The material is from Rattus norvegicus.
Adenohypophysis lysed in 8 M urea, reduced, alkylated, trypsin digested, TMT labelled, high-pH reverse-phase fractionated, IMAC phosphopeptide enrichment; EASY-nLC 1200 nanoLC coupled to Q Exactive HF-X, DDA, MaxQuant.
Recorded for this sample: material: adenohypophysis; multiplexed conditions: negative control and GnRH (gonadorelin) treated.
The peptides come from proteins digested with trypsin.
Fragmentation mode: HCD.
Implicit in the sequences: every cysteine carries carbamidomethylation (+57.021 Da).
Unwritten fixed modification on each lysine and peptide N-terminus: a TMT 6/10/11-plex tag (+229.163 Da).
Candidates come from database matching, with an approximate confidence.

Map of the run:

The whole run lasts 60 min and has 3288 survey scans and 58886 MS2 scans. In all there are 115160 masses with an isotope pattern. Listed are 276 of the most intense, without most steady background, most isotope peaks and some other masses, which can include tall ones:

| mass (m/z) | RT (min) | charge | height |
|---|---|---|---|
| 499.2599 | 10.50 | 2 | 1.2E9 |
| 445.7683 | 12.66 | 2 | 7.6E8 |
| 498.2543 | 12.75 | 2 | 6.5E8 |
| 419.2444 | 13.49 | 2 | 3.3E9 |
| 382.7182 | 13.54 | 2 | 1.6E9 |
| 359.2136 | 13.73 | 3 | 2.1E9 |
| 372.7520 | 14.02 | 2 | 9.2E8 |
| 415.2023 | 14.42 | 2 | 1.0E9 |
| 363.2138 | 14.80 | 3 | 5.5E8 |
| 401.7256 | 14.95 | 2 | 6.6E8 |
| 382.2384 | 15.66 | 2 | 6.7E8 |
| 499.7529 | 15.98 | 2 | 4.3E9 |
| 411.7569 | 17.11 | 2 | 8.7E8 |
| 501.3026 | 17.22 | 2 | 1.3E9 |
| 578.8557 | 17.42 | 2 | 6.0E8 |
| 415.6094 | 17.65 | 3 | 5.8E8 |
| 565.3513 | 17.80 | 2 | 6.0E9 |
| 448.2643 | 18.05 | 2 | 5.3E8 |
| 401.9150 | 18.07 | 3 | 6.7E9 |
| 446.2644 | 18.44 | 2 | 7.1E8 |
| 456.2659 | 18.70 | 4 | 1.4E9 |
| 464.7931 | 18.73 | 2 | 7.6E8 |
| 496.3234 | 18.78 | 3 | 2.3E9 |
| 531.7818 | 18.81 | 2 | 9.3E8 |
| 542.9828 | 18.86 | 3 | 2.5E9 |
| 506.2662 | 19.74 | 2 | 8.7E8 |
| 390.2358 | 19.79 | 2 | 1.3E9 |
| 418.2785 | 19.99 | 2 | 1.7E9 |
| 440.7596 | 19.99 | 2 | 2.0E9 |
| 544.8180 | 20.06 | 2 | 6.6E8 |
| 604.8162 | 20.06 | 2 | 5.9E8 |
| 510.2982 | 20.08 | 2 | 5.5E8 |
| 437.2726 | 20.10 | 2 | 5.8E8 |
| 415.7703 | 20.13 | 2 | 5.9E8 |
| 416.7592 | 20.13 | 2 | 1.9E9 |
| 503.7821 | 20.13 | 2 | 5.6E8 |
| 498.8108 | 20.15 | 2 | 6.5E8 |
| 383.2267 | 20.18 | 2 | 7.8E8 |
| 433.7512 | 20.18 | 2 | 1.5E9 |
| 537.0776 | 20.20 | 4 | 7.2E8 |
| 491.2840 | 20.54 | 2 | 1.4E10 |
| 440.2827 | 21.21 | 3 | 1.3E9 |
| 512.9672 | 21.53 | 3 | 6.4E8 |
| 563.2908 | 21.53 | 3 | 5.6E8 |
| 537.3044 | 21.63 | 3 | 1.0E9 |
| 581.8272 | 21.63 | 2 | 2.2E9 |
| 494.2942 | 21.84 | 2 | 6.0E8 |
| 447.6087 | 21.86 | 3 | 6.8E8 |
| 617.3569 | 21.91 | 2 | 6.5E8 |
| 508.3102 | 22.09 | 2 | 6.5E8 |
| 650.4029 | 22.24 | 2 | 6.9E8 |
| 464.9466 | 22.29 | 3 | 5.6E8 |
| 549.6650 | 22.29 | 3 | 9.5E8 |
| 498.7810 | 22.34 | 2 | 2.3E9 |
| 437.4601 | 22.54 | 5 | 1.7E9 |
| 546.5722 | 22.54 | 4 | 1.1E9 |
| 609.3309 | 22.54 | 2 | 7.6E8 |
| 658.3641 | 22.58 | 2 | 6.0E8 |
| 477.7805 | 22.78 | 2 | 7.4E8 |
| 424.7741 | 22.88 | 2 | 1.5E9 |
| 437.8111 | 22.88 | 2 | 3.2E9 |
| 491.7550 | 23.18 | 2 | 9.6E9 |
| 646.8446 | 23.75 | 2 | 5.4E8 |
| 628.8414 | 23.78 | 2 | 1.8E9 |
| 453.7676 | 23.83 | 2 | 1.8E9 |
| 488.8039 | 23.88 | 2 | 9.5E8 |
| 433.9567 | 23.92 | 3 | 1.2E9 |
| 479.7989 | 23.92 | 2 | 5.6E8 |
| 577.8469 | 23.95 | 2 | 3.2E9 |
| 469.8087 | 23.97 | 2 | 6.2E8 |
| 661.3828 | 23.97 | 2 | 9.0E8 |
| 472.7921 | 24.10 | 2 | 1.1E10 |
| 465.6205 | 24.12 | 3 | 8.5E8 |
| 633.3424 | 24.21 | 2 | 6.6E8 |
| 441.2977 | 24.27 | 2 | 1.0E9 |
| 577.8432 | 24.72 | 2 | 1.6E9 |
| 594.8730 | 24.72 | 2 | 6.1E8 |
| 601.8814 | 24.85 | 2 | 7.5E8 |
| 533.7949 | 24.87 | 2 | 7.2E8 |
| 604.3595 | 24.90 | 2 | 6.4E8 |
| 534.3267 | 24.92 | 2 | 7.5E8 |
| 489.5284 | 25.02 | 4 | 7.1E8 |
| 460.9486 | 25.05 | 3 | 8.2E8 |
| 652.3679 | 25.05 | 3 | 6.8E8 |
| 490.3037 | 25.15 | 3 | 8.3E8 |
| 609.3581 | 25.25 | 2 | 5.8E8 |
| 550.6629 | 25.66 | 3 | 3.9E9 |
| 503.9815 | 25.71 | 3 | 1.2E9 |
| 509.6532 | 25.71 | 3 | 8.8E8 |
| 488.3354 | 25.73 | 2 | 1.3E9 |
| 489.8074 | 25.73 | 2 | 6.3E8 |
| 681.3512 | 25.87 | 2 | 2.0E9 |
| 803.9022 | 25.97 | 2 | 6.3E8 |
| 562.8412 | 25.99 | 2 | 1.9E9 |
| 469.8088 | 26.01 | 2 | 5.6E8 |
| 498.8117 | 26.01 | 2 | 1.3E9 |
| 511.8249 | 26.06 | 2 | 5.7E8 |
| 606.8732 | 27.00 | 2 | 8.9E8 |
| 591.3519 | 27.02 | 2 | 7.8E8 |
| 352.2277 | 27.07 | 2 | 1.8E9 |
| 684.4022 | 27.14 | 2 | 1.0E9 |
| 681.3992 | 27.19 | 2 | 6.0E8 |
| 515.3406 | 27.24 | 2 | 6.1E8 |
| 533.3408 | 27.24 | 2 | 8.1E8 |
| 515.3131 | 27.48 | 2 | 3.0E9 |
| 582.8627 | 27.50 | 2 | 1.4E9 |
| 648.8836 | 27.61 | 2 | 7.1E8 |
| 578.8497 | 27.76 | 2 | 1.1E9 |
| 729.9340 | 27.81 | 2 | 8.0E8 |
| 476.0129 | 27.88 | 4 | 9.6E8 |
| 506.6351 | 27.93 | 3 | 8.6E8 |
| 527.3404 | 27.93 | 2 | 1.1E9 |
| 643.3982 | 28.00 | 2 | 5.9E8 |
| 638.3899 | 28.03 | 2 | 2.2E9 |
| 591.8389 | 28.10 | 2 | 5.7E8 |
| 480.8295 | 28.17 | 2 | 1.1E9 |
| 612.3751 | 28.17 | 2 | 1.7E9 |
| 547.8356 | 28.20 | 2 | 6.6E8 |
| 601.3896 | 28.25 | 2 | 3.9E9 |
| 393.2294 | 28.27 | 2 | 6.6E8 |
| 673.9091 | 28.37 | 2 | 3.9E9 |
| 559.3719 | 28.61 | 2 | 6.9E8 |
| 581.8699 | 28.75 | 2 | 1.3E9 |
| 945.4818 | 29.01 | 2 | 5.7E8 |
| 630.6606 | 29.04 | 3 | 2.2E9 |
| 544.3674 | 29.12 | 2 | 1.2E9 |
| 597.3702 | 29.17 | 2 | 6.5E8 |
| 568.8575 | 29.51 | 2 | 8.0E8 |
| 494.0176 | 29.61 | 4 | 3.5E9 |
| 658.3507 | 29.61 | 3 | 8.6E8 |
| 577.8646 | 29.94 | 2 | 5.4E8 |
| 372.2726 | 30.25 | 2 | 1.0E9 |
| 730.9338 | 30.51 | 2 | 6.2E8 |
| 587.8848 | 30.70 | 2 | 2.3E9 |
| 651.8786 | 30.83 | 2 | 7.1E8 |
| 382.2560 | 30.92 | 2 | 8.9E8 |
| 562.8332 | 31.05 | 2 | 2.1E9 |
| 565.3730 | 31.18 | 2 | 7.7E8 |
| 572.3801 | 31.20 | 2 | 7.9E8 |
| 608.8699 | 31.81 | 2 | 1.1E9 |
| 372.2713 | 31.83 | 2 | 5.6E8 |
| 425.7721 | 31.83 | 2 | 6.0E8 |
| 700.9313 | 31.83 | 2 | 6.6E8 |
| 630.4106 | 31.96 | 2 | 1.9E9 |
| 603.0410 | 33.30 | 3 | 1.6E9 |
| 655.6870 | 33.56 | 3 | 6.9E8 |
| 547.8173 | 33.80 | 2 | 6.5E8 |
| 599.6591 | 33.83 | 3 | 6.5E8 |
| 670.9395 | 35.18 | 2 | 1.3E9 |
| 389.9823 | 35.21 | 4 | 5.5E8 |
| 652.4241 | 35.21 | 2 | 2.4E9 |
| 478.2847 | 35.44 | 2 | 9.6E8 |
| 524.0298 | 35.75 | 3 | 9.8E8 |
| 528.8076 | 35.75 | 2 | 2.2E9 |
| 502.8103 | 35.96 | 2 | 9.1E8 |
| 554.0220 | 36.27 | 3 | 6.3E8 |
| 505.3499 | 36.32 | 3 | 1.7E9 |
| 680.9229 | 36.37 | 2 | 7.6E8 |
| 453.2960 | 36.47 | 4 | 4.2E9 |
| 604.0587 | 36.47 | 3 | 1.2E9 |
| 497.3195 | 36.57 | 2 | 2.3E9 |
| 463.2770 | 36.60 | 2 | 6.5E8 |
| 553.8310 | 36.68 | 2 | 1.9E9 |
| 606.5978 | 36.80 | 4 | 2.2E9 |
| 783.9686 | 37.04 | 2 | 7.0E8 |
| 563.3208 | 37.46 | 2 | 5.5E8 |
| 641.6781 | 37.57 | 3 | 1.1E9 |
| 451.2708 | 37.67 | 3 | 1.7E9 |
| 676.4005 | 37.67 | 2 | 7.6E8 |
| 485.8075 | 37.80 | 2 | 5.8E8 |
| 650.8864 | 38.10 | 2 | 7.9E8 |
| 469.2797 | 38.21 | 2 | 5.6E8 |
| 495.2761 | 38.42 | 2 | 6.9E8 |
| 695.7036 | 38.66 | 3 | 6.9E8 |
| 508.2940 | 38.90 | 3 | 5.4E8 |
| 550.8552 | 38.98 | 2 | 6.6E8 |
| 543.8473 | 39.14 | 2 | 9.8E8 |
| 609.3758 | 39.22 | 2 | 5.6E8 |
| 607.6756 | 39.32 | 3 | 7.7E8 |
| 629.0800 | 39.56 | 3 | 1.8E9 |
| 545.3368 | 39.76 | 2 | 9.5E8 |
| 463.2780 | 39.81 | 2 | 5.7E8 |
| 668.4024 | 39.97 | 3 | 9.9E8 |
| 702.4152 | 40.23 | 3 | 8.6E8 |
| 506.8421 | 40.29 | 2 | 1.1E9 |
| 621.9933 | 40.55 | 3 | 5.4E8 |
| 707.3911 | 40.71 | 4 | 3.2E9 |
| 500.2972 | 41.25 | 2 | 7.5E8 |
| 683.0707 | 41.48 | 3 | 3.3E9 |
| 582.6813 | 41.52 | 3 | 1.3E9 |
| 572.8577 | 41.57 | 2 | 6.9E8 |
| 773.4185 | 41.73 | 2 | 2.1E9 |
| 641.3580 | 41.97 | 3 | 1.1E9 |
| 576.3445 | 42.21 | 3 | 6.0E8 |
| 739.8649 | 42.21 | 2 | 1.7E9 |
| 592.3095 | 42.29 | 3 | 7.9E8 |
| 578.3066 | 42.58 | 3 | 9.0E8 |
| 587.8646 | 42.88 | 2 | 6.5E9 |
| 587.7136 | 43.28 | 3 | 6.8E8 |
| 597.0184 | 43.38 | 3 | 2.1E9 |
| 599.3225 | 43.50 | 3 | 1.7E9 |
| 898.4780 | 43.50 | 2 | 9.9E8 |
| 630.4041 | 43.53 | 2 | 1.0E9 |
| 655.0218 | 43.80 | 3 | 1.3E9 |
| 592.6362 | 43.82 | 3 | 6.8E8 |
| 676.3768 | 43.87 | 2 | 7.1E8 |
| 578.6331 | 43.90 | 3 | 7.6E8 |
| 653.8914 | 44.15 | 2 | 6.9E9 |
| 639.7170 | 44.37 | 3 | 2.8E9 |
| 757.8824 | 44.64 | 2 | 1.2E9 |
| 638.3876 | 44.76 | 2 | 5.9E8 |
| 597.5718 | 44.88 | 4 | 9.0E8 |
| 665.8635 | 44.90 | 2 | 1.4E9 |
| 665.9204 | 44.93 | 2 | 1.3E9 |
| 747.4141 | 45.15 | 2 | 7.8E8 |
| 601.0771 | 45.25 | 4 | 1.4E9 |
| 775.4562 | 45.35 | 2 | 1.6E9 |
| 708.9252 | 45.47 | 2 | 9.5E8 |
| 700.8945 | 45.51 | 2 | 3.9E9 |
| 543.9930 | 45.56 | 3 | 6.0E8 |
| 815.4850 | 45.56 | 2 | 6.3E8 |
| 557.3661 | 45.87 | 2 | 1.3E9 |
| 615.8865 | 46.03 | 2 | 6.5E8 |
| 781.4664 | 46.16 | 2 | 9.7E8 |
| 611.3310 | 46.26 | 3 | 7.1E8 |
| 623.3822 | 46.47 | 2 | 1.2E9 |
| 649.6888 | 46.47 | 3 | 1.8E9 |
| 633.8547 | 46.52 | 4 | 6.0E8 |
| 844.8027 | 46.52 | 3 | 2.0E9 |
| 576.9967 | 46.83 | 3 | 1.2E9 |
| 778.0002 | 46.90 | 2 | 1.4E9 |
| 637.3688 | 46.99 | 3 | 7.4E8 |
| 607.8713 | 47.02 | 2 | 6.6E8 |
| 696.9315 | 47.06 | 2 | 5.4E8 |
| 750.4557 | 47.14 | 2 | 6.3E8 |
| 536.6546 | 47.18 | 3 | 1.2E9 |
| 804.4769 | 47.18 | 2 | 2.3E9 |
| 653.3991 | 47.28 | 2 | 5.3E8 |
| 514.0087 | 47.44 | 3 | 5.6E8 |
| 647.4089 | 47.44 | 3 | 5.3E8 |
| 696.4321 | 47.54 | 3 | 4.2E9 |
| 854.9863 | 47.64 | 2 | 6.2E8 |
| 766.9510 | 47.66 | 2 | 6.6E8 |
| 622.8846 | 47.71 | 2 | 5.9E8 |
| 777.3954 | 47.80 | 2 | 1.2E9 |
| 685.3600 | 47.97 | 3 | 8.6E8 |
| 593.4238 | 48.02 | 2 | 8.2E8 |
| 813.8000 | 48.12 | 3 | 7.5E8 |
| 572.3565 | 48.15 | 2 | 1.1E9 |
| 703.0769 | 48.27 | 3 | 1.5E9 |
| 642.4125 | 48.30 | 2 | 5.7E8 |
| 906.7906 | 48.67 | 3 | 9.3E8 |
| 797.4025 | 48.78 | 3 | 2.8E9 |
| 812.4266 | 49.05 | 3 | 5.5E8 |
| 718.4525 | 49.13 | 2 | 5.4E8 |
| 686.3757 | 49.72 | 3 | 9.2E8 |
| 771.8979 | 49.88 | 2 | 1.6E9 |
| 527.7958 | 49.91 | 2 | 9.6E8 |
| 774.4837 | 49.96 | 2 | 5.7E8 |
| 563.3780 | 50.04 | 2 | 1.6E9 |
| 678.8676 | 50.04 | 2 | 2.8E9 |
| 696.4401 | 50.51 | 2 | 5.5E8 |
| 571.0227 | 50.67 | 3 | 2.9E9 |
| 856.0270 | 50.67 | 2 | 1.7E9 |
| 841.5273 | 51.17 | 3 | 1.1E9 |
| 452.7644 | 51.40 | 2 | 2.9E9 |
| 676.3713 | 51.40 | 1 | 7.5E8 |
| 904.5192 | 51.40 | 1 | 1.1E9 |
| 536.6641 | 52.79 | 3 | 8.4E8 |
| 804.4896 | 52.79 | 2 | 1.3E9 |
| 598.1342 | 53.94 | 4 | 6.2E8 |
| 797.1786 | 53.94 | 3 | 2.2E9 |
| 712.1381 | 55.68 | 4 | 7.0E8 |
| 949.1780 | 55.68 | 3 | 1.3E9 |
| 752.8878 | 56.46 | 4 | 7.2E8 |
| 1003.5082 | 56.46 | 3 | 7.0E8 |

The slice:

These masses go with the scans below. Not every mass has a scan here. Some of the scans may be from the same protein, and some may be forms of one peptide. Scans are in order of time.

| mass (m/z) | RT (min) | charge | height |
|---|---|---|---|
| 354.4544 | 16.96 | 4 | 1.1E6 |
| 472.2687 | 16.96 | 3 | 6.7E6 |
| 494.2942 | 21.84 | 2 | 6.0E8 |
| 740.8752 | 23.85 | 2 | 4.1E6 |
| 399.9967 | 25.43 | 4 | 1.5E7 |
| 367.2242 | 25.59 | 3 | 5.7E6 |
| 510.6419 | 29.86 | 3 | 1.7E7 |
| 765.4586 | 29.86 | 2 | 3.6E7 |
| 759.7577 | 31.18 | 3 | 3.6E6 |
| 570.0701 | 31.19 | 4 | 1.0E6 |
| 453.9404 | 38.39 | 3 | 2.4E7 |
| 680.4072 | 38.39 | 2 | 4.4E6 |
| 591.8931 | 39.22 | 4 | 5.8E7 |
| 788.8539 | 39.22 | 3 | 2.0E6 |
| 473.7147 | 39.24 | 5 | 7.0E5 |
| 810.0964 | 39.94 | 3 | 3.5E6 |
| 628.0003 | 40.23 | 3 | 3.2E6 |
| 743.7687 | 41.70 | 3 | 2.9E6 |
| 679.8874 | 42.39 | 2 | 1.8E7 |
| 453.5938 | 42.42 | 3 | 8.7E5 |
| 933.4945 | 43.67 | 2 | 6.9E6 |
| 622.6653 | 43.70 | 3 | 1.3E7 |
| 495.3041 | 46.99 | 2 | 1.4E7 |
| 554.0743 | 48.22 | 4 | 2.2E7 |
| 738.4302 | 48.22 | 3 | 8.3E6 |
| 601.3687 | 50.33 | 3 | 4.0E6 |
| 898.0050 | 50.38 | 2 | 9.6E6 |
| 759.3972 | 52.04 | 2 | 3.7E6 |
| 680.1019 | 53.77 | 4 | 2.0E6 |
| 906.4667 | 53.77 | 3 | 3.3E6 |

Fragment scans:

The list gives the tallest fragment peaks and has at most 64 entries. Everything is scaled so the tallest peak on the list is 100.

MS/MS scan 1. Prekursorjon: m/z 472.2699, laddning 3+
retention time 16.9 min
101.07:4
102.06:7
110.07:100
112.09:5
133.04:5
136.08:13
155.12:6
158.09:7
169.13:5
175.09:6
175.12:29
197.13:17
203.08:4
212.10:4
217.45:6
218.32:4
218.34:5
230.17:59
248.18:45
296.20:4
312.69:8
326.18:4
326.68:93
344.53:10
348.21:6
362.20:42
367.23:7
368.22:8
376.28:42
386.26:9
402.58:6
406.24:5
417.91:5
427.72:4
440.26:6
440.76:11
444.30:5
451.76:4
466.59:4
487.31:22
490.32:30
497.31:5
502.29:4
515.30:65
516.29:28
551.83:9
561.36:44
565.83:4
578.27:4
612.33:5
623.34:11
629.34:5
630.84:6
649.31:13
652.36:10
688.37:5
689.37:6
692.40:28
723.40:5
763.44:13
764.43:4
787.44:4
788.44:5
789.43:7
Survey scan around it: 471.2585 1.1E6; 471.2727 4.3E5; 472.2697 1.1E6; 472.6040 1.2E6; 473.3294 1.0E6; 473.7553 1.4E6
Top candidate: GVEHAMANK (prob. 99%)
Fragment assignments: 102.06 is immonium E, 110.07 is immonium H, 175.09 is internal AM-CO, 203.08 is internal AM, 230.17 is cleaved tag, 326.68 is b4++, 362.20 is b5++, 376.28 is y1, 386.26 is b2, 427.72 is b6++, 466.59 is prec-NH3+++, 487.31 is a3, 490.32 is y2, 515.30 is b3, 561.36 is y3, 652.36 is b4, 692.40 is y4, 723.40 is b5, 763.44 is y5

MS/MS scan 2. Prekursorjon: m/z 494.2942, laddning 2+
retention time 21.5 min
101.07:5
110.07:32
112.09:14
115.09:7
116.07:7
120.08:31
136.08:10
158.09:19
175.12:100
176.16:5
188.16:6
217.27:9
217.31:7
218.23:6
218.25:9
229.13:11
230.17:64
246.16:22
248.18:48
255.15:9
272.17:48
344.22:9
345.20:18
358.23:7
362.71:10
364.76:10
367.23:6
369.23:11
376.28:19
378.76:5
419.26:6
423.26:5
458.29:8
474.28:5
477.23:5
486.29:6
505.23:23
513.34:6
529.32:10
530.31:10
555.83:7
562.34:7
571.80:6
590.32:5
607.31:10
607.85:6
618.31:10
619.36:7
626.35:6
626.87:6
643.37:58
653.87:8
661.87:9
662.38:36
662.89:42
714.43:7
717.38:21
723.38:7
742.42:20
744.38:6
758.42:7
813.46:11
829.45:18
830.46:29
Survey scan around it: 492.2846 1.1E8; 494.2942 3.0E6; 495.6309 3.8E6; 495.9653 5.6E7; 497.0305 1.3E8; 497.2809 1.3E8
Top candidate: DLANVAR (prob. 95%)
Fragment assignments: 112.09 is immonium R-NH3, 158.09 is y1-NH3, 175.12 is y1, 229.13 is y2-NH3, 230.17 is cleaved tag, 246.16 is y2, 345.20 is b1, 458.29 is b2, 529.32 is b3, 530.31 is y5, 626.35 is b4-NH3, 643.37 is b4, 714.43 is a5, 742.42 is b5, 813.46 is b6

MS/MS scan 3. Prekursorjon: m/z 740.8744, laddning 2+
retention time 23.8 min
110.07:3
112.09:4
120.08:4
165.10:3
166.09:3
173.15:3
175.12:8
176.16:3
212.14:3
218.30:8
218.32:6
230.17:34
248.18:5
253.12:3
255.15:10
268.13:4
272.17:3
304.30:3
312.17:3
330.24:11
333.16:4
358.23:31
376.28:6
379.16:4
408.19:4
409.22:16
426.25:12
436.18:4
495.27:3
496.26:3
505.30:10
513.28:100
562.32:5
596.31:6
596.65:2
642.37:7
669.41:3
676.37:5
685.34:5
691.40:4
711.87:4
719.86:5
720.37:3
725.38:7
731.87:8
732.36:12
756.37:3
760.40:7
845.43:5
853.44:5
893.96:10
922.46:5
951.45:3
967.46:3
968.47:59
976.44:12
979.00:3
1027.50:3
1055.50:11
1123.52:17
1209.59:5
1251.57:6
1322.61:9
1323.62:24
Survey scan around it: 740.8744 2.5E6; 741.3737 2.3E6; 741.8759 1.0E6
Top candidate: QFGYQDSPGPR (prob. 99%)
Fragment assignments: 112.09 is immonium R-NH3, 120.08 is immonium F, 175.12 is y1, 230.17 is cleaved tag, 255.15 is y2-NH3, 272.17 is y2, 312.17 is y3-NH3, 330.24 is a1, 358.23 is b1, 409.22 is y4-NH3, 426.25 is y4, 495.27 is y5-H2O, 496.26 is y5-NH3, 505.30 is b2, 513.28 is y5, 562.32 is b3, 725.38 is b4, 731.87 is prec-H2O++, 732.36 is prec-NH3++, 756.37 is y7, 853.44 is b5, 951.45 is b6-NH3, 968.47 is b6, 976.44 is y9, 1027.50 is a7, 1055.50 is b7, 1123.52 is y10, 1209.59 is b9

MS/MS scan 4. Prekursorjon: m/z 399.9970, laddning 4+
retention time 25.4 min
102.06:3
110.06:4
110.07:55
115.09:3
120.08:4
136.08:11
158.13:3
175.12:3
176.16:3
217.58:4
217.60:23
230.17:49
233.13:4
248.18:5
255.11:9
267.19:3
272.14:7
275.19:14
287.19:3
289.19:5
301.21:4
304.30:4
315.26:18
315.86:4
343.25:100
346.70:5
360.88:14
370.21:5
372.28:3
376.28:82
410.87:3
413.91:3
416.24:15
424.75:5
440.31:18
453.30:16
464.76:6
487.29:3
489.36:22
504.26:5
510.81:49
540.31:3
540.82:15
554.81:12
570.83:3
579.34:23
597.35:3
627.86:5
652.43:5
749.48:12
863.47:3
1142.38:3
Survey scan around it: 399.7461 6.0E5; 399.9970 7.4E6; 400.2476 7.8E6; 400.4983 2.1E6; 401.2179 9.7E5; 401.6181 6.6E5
Top candidate: LPHDRPYLK (prob. 99%)
Fragment assignments: 110.07 is immonium H, 136.08 is immonium Y, 230.17 is cleaved tag, 272.14 is internal DR, 289.19 is b3++, 315.26 is a1, 315.86 is b6+++, 343.25 is b1, 346.70 is b4++, 370.21 is b7+++, 376.28 is y1, 416.24 is b5-NH3++, 424.75 is b5++, 440.31 is b2, 453.30 is y5++, 464.76 is b6-NH3++, 489.36 is y2, 510.81 is y6++, 554.81 is b7++, 570.83 is y7-NH3++, 579.34 is y7++, 627.86 is y8++, 652.43 is y3, 749.48 is y4

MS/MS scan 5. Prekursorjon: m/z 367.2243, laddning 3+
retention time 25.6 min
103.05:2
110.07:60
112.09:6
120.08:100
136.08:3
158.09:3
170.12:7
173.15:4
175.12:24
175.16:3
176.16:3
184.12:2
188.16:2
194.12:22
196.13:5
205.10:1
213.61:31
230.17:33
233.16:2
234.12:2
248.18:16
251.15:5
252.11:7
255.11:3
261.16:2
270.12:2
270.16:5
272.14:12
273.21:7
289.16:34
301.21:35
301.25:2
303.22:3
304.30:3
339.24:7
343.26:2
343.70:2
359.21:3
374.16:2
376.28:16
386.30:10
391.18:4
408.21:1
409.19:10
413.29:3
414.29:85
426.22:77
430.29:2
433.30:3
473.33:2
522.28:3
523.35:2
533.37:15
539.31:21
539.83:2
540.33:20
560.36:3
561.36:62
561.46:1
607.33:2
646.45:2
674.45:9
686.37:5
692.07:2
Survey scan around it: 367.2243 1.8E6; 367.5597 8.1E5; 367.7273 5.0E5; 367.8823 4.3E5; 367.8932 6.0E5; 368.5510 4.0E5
Top candidate: ALFLHNR (prob. 99%)
Fragment assignments: 110.07 is immonium H, 112.09 is immonium R-NH3, 120.08 is immonium F, 158.09 is y1-NH3, 175.12 is y1, 205.10 is y3-NH3++, 213.61 is y3++, 230.17 is cleaved tag, 251.15 is internal LH, 252.11 is internal HN, 270.16 is y4++, 272.14 is y2-NH3, 273.21 is a1, 289.16 is y2, 301.21 is b1, 343.70 is y5++, 386.30 is a2, 408.21 is y3-H2O, 409.19 is y3-NH3, 414.29 is b2, 426.22 is y3, 522.28 is y4-NH3, 533.37 is a3, 539.31 is y4, 561.36 is b3, 646.45 is a4, 674.45 is b4, 686.37 is y5

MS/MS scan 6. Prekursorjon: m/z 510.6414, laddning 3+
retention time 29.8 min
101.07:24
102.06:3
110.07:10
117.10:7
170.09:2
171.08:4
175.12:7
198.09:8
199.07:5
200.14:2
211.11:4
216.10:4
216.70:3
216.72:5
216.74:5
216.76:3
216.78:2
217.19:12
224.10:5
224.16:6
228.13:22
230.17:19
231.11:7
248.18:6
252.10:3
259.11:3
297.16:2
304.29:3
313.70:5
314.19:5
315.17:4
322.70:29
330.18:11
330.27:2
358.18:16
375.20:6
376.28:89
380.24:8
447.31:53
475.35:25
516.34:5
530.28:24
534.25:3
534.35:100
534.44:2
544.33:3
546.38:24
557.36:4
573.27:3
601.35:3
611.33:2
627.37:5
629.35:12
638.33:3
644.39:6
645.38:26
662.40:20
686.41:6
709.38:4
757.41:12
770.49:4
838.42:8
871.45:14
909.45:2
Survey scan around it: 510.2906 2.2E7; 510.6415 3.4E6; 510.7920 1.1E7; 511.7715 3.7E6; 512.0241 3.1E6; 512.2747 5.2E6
Top candidate: NGEVQNLAVK (prob. 99%)
Fragment assignments: 101.07 is immonium Q, 102.06 is immonium E, 230.17 is cleaved tag, 376.28 is y1, 475.35 is y2, 530.28 is b3, 546.38 is y3, 611.33 is b4-H2O, 629.35 is b4, 757.41 is b5, 871.45 is b6

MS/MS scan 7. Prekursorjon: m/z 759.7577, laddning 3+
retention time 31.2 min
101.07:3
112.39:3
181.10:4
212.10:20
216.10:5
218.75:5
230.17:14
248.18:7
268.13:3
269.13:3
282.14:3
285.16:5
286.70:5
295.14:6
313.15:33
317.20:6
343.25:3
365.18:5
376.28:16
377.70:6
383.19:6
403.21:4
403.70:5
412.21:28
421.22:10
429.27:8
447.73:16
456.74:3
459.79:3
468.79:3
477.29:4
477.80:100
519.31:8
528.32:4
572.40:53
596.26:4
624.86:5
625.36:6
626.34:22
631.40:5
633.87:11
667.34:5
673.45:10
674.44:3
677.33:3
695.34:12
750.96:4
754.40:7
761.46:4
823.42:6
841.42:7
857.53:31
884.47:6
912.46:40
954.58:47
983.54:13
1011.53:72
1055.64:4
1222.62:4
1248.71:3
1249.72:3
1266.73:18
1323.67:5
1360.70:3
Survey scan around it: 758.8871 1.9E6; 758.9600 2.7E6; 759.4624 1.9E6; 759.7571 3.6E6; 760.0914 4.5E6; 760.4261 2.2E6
Top candidate: SPPDQSAVPNTPPSTPVK (prob. 99%)
Fragment assignments: 101.07 is immonium Q, 212.10 is internal PN, 216.10 is internal QS, 230.17 is cleaved tag, 282.14 is internal PPS, 286.70 is y3++, 295.14 is internal PNT-H2O, 313.15 is internal PNT, 317.20 is b1, 376.28 is y1, 383.19 is internal TPPS, 429.27 is y6++, 468.79 is y7-H2O++, 477.80 is y7++, 519.31 is y8-H2O++, 528.32 is y8++, 572.40 is y3, 596.26 is internal PPDQSA, 624.86 is y10-H2O++, 625.36 is y10-NH3++, 626.34 is b4, 633.87 is y10++, 673.45 is y4, 754.40 is b5, 823.42 is b6-H2O, 841.42 is b6, 857.53 is y6, 884.47 is a7, 912.46 is b7, 954.58 is y7, 983.54 is a8, 1011.53 is b8, 1222.62 is b10, 1248.71 is y10-H2O, 1249.72 is y10-H2O isotope, 1266.73 is y10, 1323.67 is b11

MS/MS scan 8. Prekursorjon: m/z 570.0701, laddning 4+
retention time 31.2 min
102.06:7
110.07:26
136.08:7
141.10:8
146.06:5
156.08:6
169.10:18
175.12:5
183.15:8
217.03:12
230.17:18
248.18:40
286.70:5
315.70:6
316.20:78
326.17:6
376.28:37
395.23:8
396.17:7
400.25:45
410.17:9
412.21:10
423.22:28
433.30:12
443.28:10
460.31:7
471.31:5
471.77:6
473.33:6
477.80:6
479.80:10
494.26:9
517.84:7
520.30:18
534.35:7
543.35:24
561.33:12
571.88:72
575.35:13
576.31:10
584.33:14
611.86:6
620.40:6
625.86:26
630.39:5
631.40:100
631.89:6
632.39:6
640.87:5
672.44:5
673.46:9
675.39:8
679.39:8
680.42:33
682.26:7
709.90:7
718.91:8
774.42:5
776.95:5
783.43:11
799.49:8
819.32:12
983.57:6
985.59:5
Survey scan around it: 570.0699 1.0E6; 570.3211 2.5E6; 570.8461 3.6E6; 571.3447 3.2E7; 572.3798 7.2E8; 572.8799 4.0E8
Same neutral mass as scan 7, at another charge and at about the same time. The peaks in common include that scan's y1, y3++, y4 and y7++.
Top candidate: SPPDQSAVPNTPPSTPVK (prob. 90%)
Fragment assignments: 230.17 is cleaved tag, 286.70 is y3++, 376.28 is y1, 477.80 is y7++, 673.46 is y4, 709.90 is y12-H2O++, 718.91 is y12++

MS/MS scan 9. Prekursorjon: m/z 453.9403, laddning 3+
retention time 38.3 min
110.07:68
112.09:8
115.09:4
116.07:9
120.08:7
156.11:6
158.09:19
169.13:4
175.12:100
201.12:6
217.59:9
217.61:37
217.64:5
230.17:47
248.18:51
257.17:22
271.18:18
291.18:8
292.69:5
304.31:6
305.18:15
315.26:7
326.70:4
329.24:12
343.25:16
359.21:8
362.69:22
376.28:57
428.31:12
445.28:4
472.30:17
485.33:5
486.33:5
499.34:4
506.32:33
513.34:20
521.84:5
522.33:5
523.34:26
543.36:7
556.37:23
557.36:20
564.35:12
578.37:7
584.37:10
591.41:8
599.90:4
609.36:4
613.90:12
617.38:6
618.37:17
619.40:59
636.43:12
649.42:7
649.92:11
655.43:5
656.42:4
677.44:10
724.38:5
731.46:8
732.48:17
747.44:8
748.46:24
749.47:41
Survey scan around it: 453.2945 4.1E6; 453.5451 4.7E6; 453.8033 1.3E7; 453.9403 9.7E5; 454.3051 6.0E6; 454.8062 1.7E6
Top candidate: ELHDLFK (prob. 99%)
Fragment assignments: 110.07 is immonium H, 120.08 is immonium F, 230.17 is cleaved tag, 305.18 is b3++, 359.21 is b1, 362.69 is b4++, 376.28 is y1, 472.30 is b2, 506.32 is y2-NH3, 523.34 is y2, 609.36 is b3, 619.40 is y3-NH3, 636.43 is y3, 724.38 is b4

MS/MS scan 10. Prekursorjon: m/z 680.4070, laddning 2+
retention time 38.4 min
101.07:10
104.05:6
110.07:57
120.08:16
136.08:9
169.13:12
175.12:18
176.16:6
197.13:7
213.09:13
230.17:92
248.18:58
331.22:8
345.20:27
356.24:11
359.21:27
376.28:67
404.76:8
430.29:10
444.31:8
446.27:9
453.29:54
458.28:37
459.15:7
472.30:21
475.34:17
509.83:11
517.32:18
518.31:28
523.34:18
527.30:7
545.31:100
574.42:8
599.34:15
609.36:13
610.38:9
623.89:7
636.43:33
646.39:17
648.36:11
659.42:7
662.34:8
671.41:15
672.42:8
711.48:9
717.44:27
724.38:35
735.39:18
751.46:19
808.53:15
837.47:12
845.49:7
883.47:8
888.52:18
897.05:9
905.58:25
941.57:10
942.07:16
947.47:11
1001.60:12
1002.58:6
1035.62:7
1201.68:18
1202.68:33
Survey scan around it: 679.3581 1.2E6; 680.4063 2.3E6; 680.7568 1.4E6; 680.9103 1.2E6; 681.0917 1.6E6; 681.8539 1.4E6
Same neutral mass as scan 9, at another charge and at about the same time. Recurring here: that scan's b1, b2, b3, b4, y1, y2 and y3.
Top candidate: ELHDLFK (prob. 99%)
Fragment assignments: 110.07 is immonium H, 120.08 is immonium F, 230.17 is cleaved tag, 331.22 is a1, 359.21 is b1, 376.28 is y1, 444.31 is a2, 472.30 is b2, 523.34 is y2, 609.36 is b3, 636.43 is y3, 671.41 is prec-H2O++, 724.38 is b4, 751.46 is y4, 837.47 is b5, 888.52 is y5, 1001.60 is y6

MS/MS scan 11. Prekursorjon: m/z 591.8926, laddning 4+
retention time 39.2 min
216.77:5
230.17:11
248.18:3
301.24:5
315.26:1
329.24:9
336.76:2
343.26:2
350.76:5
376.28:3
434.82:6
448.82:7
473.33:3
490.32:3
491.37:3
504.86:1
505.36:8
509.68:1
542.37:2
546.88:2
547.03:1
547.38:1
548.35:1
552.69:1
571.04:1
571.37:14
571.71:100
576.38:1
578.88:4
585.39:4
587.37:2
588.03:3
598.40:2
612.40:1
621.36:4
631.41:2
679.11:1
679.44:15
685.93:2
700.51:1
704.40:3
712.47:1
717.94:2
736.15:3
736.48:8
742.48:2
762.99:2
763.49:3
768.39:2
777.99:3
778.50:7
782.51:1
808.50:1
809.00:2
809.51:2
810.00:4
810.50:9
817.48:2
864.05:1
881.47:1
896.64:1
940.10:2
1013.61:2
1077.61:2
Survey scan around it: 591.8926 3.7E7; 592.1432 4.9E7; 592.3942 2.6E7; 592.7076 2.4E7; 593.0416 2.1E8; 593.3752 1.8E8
Top candidate: VPLVAEKPLKEPK (prob. 90%)
Fragment assignments: 230.17 is cleaved tag, 301.24 is a1, 329.24 is b1, 376.28 is y1, 473.33 is y2, 509.68 is y7+++, 552.69 is y8+++, 576.38 is y9+++, 585.39 is y6++, 598.40 is b7++, 631.41 is b11+++, 679.44 is y12+++, 864.05 is y9++

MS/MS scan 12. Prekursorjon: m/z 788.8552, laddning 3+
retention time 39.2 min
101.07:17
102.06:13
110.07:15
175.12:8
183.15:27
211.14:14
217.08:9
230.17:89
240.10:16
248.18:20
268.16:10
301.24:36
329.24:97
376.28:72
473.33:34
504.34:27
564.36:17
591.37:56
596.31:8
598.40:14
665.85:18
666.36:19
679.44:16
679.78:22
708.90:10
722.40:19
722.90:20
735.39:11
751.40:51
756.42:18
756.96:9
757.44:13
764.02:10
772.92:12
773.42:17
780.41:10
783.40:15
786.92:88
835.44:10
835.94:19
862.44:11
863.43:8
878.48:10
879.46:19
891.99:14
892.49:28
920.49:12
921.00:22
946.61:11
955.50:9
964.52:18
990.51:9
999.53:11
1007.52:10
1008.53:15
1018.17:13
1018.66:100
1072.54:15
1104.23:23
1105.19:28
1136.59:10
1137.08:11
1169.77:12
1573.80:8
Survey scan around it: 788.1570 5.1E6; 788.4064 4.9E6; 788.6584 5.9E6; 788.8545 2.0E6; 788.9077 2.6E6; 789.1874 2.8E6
The same neutral mass as scan 11, in a different charge state and at about the same time. Recurring here: that scan's b1, b7++, y1, y2 and y12+++.
Top candidate: VPLVAEKPLKEPK (prob. 90%)
Fragment assignments: 102.06 is immonium E, 230.17 is cleaved tag, 301.24 is a1, 329.24 is b1, 376.28 is y1, 473.33 is y2, 598.40 is b7++, 679.44 is y12+++, 679.78 is y12+++ isotope, 764.02 is y7++, 946.61 is b11++, 1018.66 is y12++, 1169.77 is y6
Probable second peptide in the scan: WSSTRPEVASIEPLGSSEQQCSQK, 4+, precursor 788.16. Ions: 504.34 is y2, 591.37 is y3, 751.40 is y4, 879.46 is y5, 1007.52 is y6

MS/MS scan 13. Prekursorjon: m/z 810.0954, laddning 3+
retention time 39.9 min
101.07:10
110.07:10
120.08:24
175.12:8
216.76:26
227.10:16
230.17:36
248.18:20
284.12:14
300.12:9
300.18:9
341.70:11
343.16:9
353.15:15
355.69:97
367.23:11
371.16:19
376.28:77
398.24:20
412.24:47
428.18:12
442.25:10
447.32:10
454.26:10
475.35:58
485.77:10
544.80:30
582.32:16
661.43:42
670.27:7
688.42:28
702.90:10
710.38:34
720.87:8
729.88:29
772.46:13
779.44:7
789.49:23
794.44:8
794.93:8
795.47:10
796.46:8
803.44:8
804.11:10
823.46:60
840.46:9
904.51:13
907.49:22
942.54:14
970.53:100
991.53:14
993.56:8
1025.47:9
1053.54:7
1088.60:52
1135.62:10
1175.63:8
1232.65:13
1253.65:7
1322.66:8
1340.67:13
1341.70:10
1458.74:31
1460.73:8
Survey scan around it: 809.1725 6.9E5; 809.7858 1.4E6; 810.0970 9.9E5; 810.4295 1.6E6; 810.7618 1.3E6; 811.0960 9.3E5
Top candidate: HSQQLFPEGSPSDQWVK (prob. 99%)
Fragment assignments: 101.07 is immonium Q, 110.07 is immonium H, 120.08 is immonium F, 227.10 is internal PE, 230.17 is cleaved tag, 284.12 is internal PEG, 300.12 is internal PSD, 355.69 is b4++, 367.23 is b1, 371.16 is internal PEGS, 376.28 is y1, 412.24 is b5++, 428.18 is internal PSDQ, 454.26 is b2, 475.35 is y2, 485.77 is b6++, 544.80 is y7++, 582.32 is b3, 661.43 is y3, 710.38 is b4, 720.87 is y11-H2O++, 729.88 is y11++, 772.46 is y4-NH3, 789.49 is y4, 795.47 is a5, 823.46 is b5, 904.51 is y5, 942.54 is a6, 970.53 is b6, 991.53 is y6, 1088.60 is y7, 1175.63 is y8, 1232.65 is y9, 1253.65 is b9, 1322.66 is b10-H2O, 1340.67 is b10, 1458.74 is y11

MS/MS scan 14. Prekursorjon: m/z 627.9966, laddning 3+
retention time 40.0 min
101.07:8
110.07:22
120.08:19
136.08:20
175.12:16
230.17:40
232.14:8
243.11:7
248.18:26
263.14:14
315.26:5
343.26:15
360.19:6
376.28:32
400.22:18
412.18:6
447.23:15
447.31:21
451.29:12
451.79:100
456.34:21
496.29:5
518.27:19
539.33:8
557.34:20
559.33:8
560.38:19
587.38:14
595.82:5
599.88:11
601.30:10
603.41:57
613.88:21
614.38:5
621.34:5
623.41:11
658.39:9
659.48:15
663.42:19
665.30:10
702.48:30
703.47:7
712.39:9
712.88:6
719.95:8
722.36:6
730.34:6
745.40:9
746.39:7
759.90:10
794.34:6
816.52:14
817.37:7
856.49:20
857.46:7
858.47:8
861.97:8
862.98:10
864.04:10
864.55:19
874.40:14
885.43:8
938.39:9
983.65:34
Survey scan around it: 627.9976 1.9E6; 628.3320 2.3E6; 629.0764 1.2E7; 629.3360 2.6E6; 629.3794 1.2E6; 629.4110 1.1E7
Top candidate: ILFVNQGSEM[Oxidation]ASQGR (prob. 99%)
Fragment assignments: 101.07 is immonium Q, 120.08 is immonium F, 175.12 is y1, 230.17 is cleaved tag, 232.14 is y2, 315.26 is a1, 343.26 is b1, 360.19 is y3, 447.23 is y4, 456.34 is b2, 518.27 is y5, 601.30 is y6-CH4SO, 603.41 is b3, 665.30 is y6, 702.48 is b4, 794.34 is y7, 816.52 is b5, 874.40 is y9-CH4SO, 938.39 is y9

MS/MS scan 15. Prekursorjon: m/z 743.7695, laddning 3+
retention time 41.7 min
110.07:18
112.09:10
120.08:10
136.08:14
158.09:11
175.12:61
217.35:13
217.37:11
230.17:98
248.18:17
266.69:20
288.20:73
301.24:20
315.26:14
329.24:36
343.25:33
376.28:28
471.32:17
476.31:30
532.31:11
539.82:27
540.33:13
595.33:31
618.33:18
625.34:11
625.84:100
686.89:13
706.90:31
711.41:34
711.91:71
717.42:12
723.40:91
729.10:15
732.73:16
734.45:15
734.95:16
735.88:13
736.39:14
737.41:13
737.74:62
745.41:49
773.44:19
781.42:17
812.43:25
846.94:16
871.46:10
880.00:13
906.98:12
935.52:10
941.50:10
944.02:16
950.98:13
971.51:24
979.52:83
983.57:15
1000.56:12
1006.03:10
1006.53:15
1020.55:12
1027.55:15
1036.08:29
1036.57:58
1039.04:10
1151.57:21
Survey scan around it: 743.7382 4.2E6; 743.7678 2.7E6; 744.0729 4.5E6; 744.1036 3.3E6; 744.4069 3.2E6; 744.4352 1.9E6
Top candidate: LQGTSGPLLLTEEEKR (prob. 90%)
Fragment assignments: 112.09 is immonium R-NH3, 158.09 is y1-NH3, 175.12 is y1, 230.17 is cleaved tag, 266.69 is y2++, 315.26 is a1, 343.25 is b1, 471.32 is b2, 773.44 is b6, 880.00 is y14++, 935.52 is y15-NH3++, 944.02 is y15++, 983.57 is b8, 1020.55 is y6

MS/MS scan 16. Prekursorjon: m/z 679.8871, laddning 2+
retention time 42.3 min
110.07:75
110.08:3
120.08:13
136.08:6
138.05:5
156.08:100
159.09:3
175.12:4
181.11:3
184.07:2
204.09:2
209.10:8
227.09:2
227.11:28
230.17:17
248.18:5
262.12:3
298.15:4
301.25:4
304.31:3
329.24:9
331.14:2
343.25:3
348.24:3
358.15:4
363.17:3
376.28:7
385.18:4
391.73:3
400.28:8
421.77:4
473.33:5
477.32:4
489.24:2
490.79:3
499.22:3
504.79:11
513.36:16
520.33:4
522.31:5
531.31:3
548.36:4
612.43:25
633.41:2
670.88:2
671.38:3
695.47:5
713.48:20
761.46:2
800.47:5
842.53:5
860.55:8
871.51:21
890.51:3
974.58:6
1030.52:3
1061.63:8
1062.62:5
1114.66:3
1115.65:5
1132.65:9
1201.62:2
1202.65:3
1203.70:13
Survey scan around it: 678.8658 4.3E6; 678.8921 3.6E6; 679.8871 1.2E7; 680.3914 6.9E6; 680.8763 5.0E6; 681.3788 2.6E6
Top candidate: VALVTFNSAAH (prob. 99%)
Fragment assignments: 110.07 is immonium H, 120.08 is immonium F, 156.08 is y1, 209.10 is y2-H2O, 227.11 is y2, 230.17 is cleaved tag, 262.12 is internal FN, 298.15 is y3, 301.25 is a1, 329.24 is b1, 363.17 is internal TFN, 385.18 is y4, 400.28 is b2, 499.22 is y5, 513.36 is b3, 612.43 is b4, 670.88 is prec-H2O++, 671.38 is prec-NH3++, 695.47 is b5-H2O, 713.48 is b5, 842.53 is b6-H2O, 860.55 is b6, 1030.52 is y10, 1061.63 is b8, 1132.65 is b9, 1203.70 is b10

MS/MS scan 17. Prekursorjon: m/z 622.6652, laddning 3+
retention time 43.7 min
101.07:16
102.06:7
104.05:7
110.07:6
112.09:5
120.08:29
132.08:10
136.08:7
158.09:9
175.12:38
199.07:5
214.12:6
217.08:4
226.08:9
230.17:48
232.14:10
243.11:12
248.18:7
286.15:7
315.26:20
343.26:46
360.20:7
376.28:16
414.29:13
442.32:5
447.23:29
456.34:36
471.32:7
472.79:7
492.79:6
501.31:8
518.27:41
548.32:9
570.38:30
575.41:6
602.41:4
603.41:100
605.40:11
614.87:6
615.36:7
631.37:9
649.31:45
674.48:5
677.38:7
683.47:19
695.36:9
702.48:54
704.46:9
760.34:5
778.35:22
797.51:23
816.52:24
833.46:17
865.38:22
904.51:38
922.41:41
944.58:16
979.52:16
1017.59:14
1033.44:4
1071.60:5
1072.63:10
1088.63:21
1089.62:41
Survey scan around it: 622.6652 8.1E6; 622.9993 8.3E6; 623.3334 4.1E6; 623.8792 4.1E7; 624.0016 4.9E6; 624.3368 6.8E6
Relative to scan 14, this peptide measures about 15.99 Da lighter. Recurring here: scan 14's b3, b4, b5, y1, y2, y3, y4 and y5. Moved by the same mass: scan 14's y6 to 649.31, y7 to 778.35, y9 to 922.41.
Top candidate: ILFVNQGSEMASQGR (prob. 99%)
Fragment assignments: 101.07 is immonium Q, 102.06 is immonium E, 104.05 is immonium M, 112.09 is immonium R-NH3, 120.08 is immonium F, 158.09 is y1-NH3, 175.12 is y1, 199.07 is internal SE-H2O, 214.12 is internal VN, 217.08 is internal SE, 230.17 is cleaved tag, 232.14 is y2, 243.11 is internal NQ, 315.26 is a1, 343.26 is b1, 360.20 is y3, 447.23 is y4, 456.34 is b2, 518.27 is y5, 575.41 is a3, 603.41 is b3, 649.31 is y6, 674.48 is a4, 702.48 is b4, 760.34 is y7-H2O, 778.35 is y7, 816.52 is b5, 865.38 is y8, 922.41 is y9, 944.58 is b6, 1033.44 is y10-NH3, 1071.60 is b8-NH3, 1088.63 is b8

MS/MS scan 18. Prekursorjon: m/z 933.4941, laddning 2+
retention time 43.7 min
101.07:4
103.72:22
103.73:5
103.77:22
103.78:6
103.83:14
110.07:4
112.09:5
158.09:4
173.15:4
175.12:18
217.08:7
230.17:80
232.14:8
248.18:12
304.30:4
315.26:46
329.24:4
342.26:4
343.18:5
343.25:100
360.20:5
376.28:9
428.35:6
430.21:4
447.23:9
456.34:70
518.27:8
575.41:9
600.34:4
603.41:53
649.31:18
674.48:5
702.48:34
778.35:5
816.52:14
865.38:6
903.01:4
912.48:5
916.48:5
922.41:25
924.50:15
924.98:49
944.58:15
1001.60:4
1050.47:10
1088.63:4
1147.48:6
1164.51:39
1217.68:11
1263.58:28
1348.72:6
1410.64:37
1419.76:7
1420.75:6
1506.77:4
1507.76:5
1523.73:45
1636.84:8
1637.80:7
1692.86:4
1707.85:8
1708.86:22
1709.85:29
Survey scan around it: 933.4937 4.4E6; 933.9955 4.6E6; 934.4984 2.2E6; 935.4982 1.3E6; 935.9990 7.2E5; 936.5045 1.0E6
Same neutral mass as scan 17, in a different charge state and at about the same time. Recurring here: that scan's y2, y3, y4, y5, y6, y7, y8 and y9.
Top candidate: ILFVNQGSEMASQGR (prob. 99%)
Fragment assignments: 101.07 is immonium Q, 112.09 is immonium R-NH3, 158.09 is y1-NH3, 175.12 is y1, 217.08 is internal SE, 230.17 is cleaved tag, 232.14 is y2, 315.26 is a1, 343.18 is y3-NH3, 343.25 is b1, 360.20 is y3, 428.35 is a2, 430.21 is y4-NH3, 447.23 is y4, 456.34 is b2, 518.27 is y5, 575.41 is a3, 603.41 is b3, 649.31 is y6, 674.48 is a4, 702.48 is b4, 778.35 is y7, 816.52 is b5, 865.38 is y8, 922.41 is y9, 924.98 is prec-NH3++, 944.58 is b6, 1001.60 is b7, 1050.47 is y10, 1088.63 is b8, 1147.48 is y11-NH3, 1164.51 is y11, 1217.68 is b9, 1263.58 is y12, 1348.72 is b10, 1410.64 is y13, 1419.76 is b11, 1523.73 is y14

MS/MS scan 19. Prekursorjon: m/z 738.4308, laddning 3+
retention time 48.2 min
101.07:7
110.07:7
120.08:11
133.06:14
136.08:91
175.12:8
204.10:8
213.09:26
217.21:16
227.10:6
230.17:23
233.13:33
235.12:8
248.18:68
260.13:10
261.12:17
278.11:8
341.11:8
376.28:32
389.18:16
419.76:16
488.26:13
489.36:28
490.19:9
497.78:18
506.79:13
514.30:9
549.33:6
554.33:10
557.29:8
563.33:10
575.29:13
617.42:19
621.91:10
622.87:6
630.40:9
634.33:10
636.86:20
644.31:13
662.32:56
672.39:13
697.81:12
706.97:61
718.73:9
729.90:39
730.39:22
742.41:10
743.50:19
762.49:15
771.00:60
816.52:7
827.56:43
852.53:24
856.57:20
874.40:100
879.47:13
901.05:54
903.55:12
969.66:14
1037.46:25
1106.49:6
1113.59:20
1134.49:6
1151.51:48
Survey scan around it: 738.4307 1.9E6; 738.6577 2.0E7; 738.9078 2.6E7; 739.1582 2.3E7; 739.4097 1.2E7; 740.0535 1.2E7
Top candidate: LSSLIILMPHHVEPLER (prob. 90%)
Fragment assignments: 110.07 is immonium H, 175.12 is y1, 230.17 is cleaved tag, 514.30 is y4, 557.29 is y9++, 630.40 is b4, 742.41 is y6, 743.50 is b5, 856.57 is b6, 879.47 is y7, 969.66 is b7, 1113.59 is y9

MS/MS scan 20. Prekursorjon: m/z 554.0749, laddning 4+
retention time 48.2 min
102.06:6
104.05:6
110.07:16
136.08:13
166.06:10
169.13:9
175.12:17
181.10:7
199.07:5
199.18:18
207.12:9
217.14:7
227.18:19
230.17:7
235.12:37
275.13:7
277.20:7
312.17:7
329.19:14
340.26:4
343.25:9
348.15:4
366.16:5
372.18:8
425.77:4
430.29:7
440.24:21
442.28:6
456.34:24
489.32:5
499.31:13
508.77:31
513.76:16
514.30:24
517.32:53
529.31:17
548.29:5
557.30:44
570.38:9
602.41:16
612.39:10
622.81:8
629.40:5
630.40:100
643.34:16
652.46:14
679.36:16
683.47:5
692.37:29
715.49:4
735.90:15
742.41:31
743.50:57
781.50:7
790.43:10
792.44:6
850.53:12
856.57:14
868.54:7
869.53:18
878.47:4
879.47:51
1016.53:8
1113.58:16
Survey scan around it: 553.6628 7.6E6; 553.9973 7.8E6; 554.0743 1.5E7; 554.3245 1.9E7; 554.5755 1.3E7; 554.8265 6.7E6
Same neutral mass as scan 19, at another charge and at about the same time. The peaks in common include that scan's b4, b6, y1, y4, y6, y7, y9 and y9++.
Top candidate: LSSLIILMPHHVEPLER (prob. 99%)
Fragment assignments: 102.06 is immonium E, 104.05 is immonium M, 110.07 is immonium H, 175.12 is y1, 199.18 is internal LI-CO, 207.12 is internal PH-CO, 227.18 is internal LI, 230.17 is cleaved tag, 235.12 is internal PH, 275.13 is internal HH, 340.26 is internal LII, 343.25 is b1, 366.16 is internal MPH, 372.18 is internal PHH, 430.29 is b2, 440.24 is y7++, 489.32 is a3, 499.31 is b3-H2O, 508.77 is y8++, 514.30 is y4, 517.32 is b3, 548.29 is y9-H2O++, 557.30 is y9++, 602.41 is a4, 612.39 is b4-H2O, 622.81 is y10++, 630.40 is b4, 643.34 is y5, 679.36 is y11++, 735.90 is y12++, 742.41 is y6, 792.44 is y13++, 856.57 is b6, 879.47 is y7, 1016.53 is y8, 1113.58 is y9

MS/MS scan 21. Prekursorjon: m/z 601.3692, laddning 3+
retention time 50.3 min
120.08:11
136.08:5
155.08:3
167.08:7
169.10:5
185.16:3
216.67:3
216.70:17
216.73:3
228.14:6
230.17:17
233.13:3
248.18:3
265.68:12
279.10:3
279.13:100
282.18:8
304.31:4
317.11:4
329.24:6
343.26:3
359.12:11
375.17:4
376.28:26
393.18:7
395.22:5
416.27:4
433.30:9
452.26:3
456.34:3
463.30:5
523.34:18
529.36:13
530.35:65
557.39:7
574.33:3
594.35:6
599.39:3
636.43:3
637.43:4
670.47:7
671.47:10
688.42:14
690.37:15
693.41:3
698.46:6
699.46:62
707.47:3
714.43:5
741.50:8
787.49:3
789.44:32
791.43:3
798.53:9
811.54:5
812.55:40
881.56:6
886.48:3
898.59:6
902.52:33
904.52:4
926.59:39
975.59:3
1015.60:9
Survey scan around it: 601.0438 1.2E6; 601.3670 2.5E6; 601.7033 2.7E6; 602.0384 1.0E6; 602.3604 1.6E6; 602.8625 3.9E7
Top candidate: MLSEVLLVSAPGK (prob. 99%)
Fragment assignments: 230.17 is cleaved tag, 265.68 is y3++, 376.28 is y1, 416.27 is y2-NH3, 433.30 is y2, 530.35 is y3, 688.42 is y5, 690.37 is b4, 787.49 is y6, 789.44 is b5, 902.52 is b6, 1015.60 is b7

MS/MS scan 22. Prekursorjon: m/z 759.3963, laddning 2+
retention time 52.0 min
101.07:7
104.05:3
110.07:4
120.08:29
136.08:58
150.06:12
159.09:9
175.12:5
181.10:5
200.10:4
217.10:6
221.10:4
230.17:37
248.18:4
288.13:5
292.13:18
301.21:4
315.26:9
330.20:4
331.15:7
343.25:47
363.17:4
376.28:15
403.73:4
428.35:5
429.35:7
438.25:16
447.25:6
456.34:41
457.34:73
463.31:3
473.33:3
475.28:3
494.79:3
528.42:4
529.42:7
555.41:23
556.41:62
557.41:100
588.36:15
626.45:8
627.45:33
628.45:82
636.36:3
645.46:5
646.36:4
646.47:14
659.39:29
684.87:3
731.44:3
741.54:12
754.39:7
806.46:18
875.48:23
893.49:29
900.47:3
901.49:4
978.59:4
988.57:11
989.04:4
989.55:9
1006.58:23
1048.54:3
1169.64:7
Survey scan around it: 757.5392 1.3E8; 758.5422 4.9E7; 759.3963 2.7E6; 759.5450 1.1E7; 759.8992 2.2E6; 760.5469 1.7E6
Top candidate: STGLAFSLYQAM (prob. 99%)
Fragment assignments: 101.07 is immonium Q, 104.05 is immonium M, 120.08 is immonium F, 136.08 is immonium Y, 150.06 is y1, 221.10 is y2, 230.17 is cleaved tag, 331.15 is y3-H2O, 363.17 is internal YQA, 475.28 is b3, 588.36 is b4, 659.39 is b5, 806.46 is b6, 875.48 is b7-H2O, 893.49 is b7, 978.59 is a8, 988.57 is b8-H2O, 1006.58 is b8, 1169.64 is b9

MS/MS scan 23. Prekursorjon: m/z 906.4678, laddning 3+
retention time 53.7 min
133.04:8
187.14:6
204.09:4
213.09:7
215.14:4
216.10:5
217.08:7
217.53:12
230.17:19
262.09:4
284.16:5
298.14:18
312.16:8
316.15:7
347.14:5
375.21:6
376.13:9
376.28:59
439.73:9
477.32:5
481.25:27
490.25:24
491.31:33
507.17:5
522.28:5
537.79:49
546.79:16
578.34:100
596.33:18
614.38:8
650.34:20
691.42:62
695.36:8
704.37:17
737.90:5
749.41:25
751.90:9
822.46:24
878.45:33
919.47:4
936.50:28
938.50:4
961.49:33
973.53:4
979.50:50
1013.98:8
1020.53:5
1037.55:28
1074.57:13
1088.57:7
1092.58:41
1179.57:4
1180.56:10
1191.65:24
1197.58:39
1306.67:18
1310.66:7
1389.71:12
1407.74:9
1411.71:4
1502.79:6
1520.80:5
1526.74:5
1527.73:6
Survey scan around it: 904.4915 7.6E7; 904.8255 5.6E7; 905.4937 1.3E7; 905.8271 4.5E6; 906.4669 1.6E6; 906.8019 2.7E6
Top candidate: EYQVETIVDTLCTNMLSDK (prob. 99%)
Fragment assignments: 133.04 is immonium C(cam), 187.14 is internal TI-CO, 215.14 is internal TI, 216.10 is internal TN, 217.08 is internal DT, 230.17 is cleaved tag, 262.09 is internal CT, 298.14 is internal VDT-H2O, 316.15 is internal VDT, 347.14 is internal TNM, 376.13 is internal CTN, 376.28 is y1, 491.31 is y2, 507.17 is internal CTNM, 522.28 is b2, 578.34 is y3, 650.34 is b3, 691.42 is y4, 749.41 is b4, 822.46 is y5, 878.45 is b5, 919.47 is y6-NH3, 936.50 is y6, 961.49 is b6-H2O, 979.50 is b6, 1020.53 is y7-NH3, 1037.55 is y7, 1074.57 is b7-H2O, 1092.58 is b7, 1179.57 is y8-H2O, 1180.56 is y8-NH3, 1191.65 is b8, 1197.58 is y8, 1306.67 is b9, 1310.66 is y9, 1389.71 is b10-H2O, 1411.71 is y10, 1502.79 is b11-H2O, 1520.80 is b11, 1526.74 is y11, 1527.73 is y11 isotope

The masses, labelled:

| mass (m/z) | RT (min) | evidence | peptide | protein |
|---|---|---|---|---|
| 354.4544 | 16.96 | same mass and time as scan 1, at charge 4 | GVEHAMANK | Thbs1 |
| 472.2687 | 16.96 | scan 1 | GVEHAMANK | Thbs1 |
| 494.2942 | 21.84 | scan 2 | DLANVAR | Thbs1 |
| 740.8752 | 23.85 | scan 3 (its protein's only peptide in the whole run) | QFGYQDSPGPR | Znf24 (rests on one peptide) |
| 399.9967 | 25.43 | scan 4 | LPHDRPYLK | Ufsp2 |
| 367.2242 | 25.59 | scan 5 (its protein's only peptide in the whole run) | ALFLHNR | Itgav (rests on one peptide) |
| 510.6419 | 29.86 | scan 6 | NGEVQNLAVK | Cand1 |
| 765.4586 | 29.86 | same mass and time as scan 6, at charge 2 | NGEVQNLAVK | Cand1 |
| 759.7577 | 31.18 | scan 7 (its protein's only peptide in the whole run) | SPPDQSAVPNTPPSTPVK | Add1 (rests on one peptide) |
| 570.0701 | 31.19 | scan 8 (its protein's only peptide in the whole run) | SPPDQSAVPNTPPSTPVK | Add1 (rests on one peptide) |
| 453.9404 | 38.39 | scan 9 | ELHDLFK | Ufsp2 |
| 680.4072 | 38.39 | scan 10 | ELHDLFK | Ufsp2 |
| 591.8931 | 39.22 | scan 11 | VPLVAEKPLKEPK | Gars1 |
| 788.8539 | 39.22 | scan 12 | VPLVAEKPLKEPK | Gars1 |
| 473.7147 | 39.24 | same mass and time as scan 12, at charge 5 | VPLVAEKPLKEPK | Gars1 |
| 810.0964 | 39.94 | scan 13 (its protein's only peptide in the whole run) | HSQQLFPEGSPSDQWVK | Dcp2 (rests on one peptide) |
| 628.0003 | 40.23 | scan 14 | ILFVNQGSEM[Oxidation]ASQGR | Ufsp2 |
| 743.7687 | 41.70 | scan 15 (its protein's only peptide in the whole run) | LQGTSGPLLLTEEEKR | Creb3l1 (rests on one peptide) |
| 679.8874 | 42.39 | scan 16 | VALVTFNSAAH | Cand1 |
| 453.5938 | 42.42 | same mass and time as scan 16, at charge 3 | VALVTFNSAAH | Cand1 |
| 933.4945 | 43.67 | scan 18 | ILFVNQGSEMASQGR | Ufsp2 |
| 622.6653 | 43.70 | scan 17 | ILFVNQGSEMASQGR | Ufsp2 |
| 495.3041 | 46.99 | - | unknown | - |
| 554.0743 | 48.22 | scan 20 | LSSLIILMPHHVEPLER | Serpinh1 |
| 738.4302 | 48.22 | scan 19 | LSSLIILMPHHVEPLER | Serpinh1 |
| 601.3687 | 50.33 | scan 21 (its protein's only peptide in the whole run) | MLSEVLLVSAPGK | Mvk (rests on one peptide) |
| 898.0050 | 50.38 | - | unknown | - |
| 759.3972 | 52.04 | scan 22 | STGLAFSLYQAM | Serpinh1 |
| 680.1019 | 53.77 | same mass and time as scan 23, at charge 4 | EYQVETIVDTLCTNMLSDK | Cand1 |
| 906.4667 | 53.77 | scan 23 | EYQVETIVDTLCTNMLSDK | Cand1 |

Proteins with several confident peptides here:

- Scans 1 and 2: 2 peptides of Thrombospondin-1 (Thbs1, A0A0G2JV24). These scans cover residues 190-196 and 634-642 of its 1171 residues.
- Scans 4, 9, 10, 14, 17 and 18: 3 peptides of Ufm1-specific protease 2 (Ufsp2, Q5XIB4). These scans cover residues 221-236 and 362-376 of its 461 residues.
- Scans 6, 16 and 23: 3 peptides of Cullin-associated NEDD8-dissociated protein 1 (Cand1, P97536). These scans cover residues 61-70, 81-99 and 1025-1035 of its 1230 residues.
- Scans 19, 20 and 22: 2 peptides of Serpin H1 (Serpinh1, P29457). These scans cover residues 46-57 and 263-279 of its 417 residues.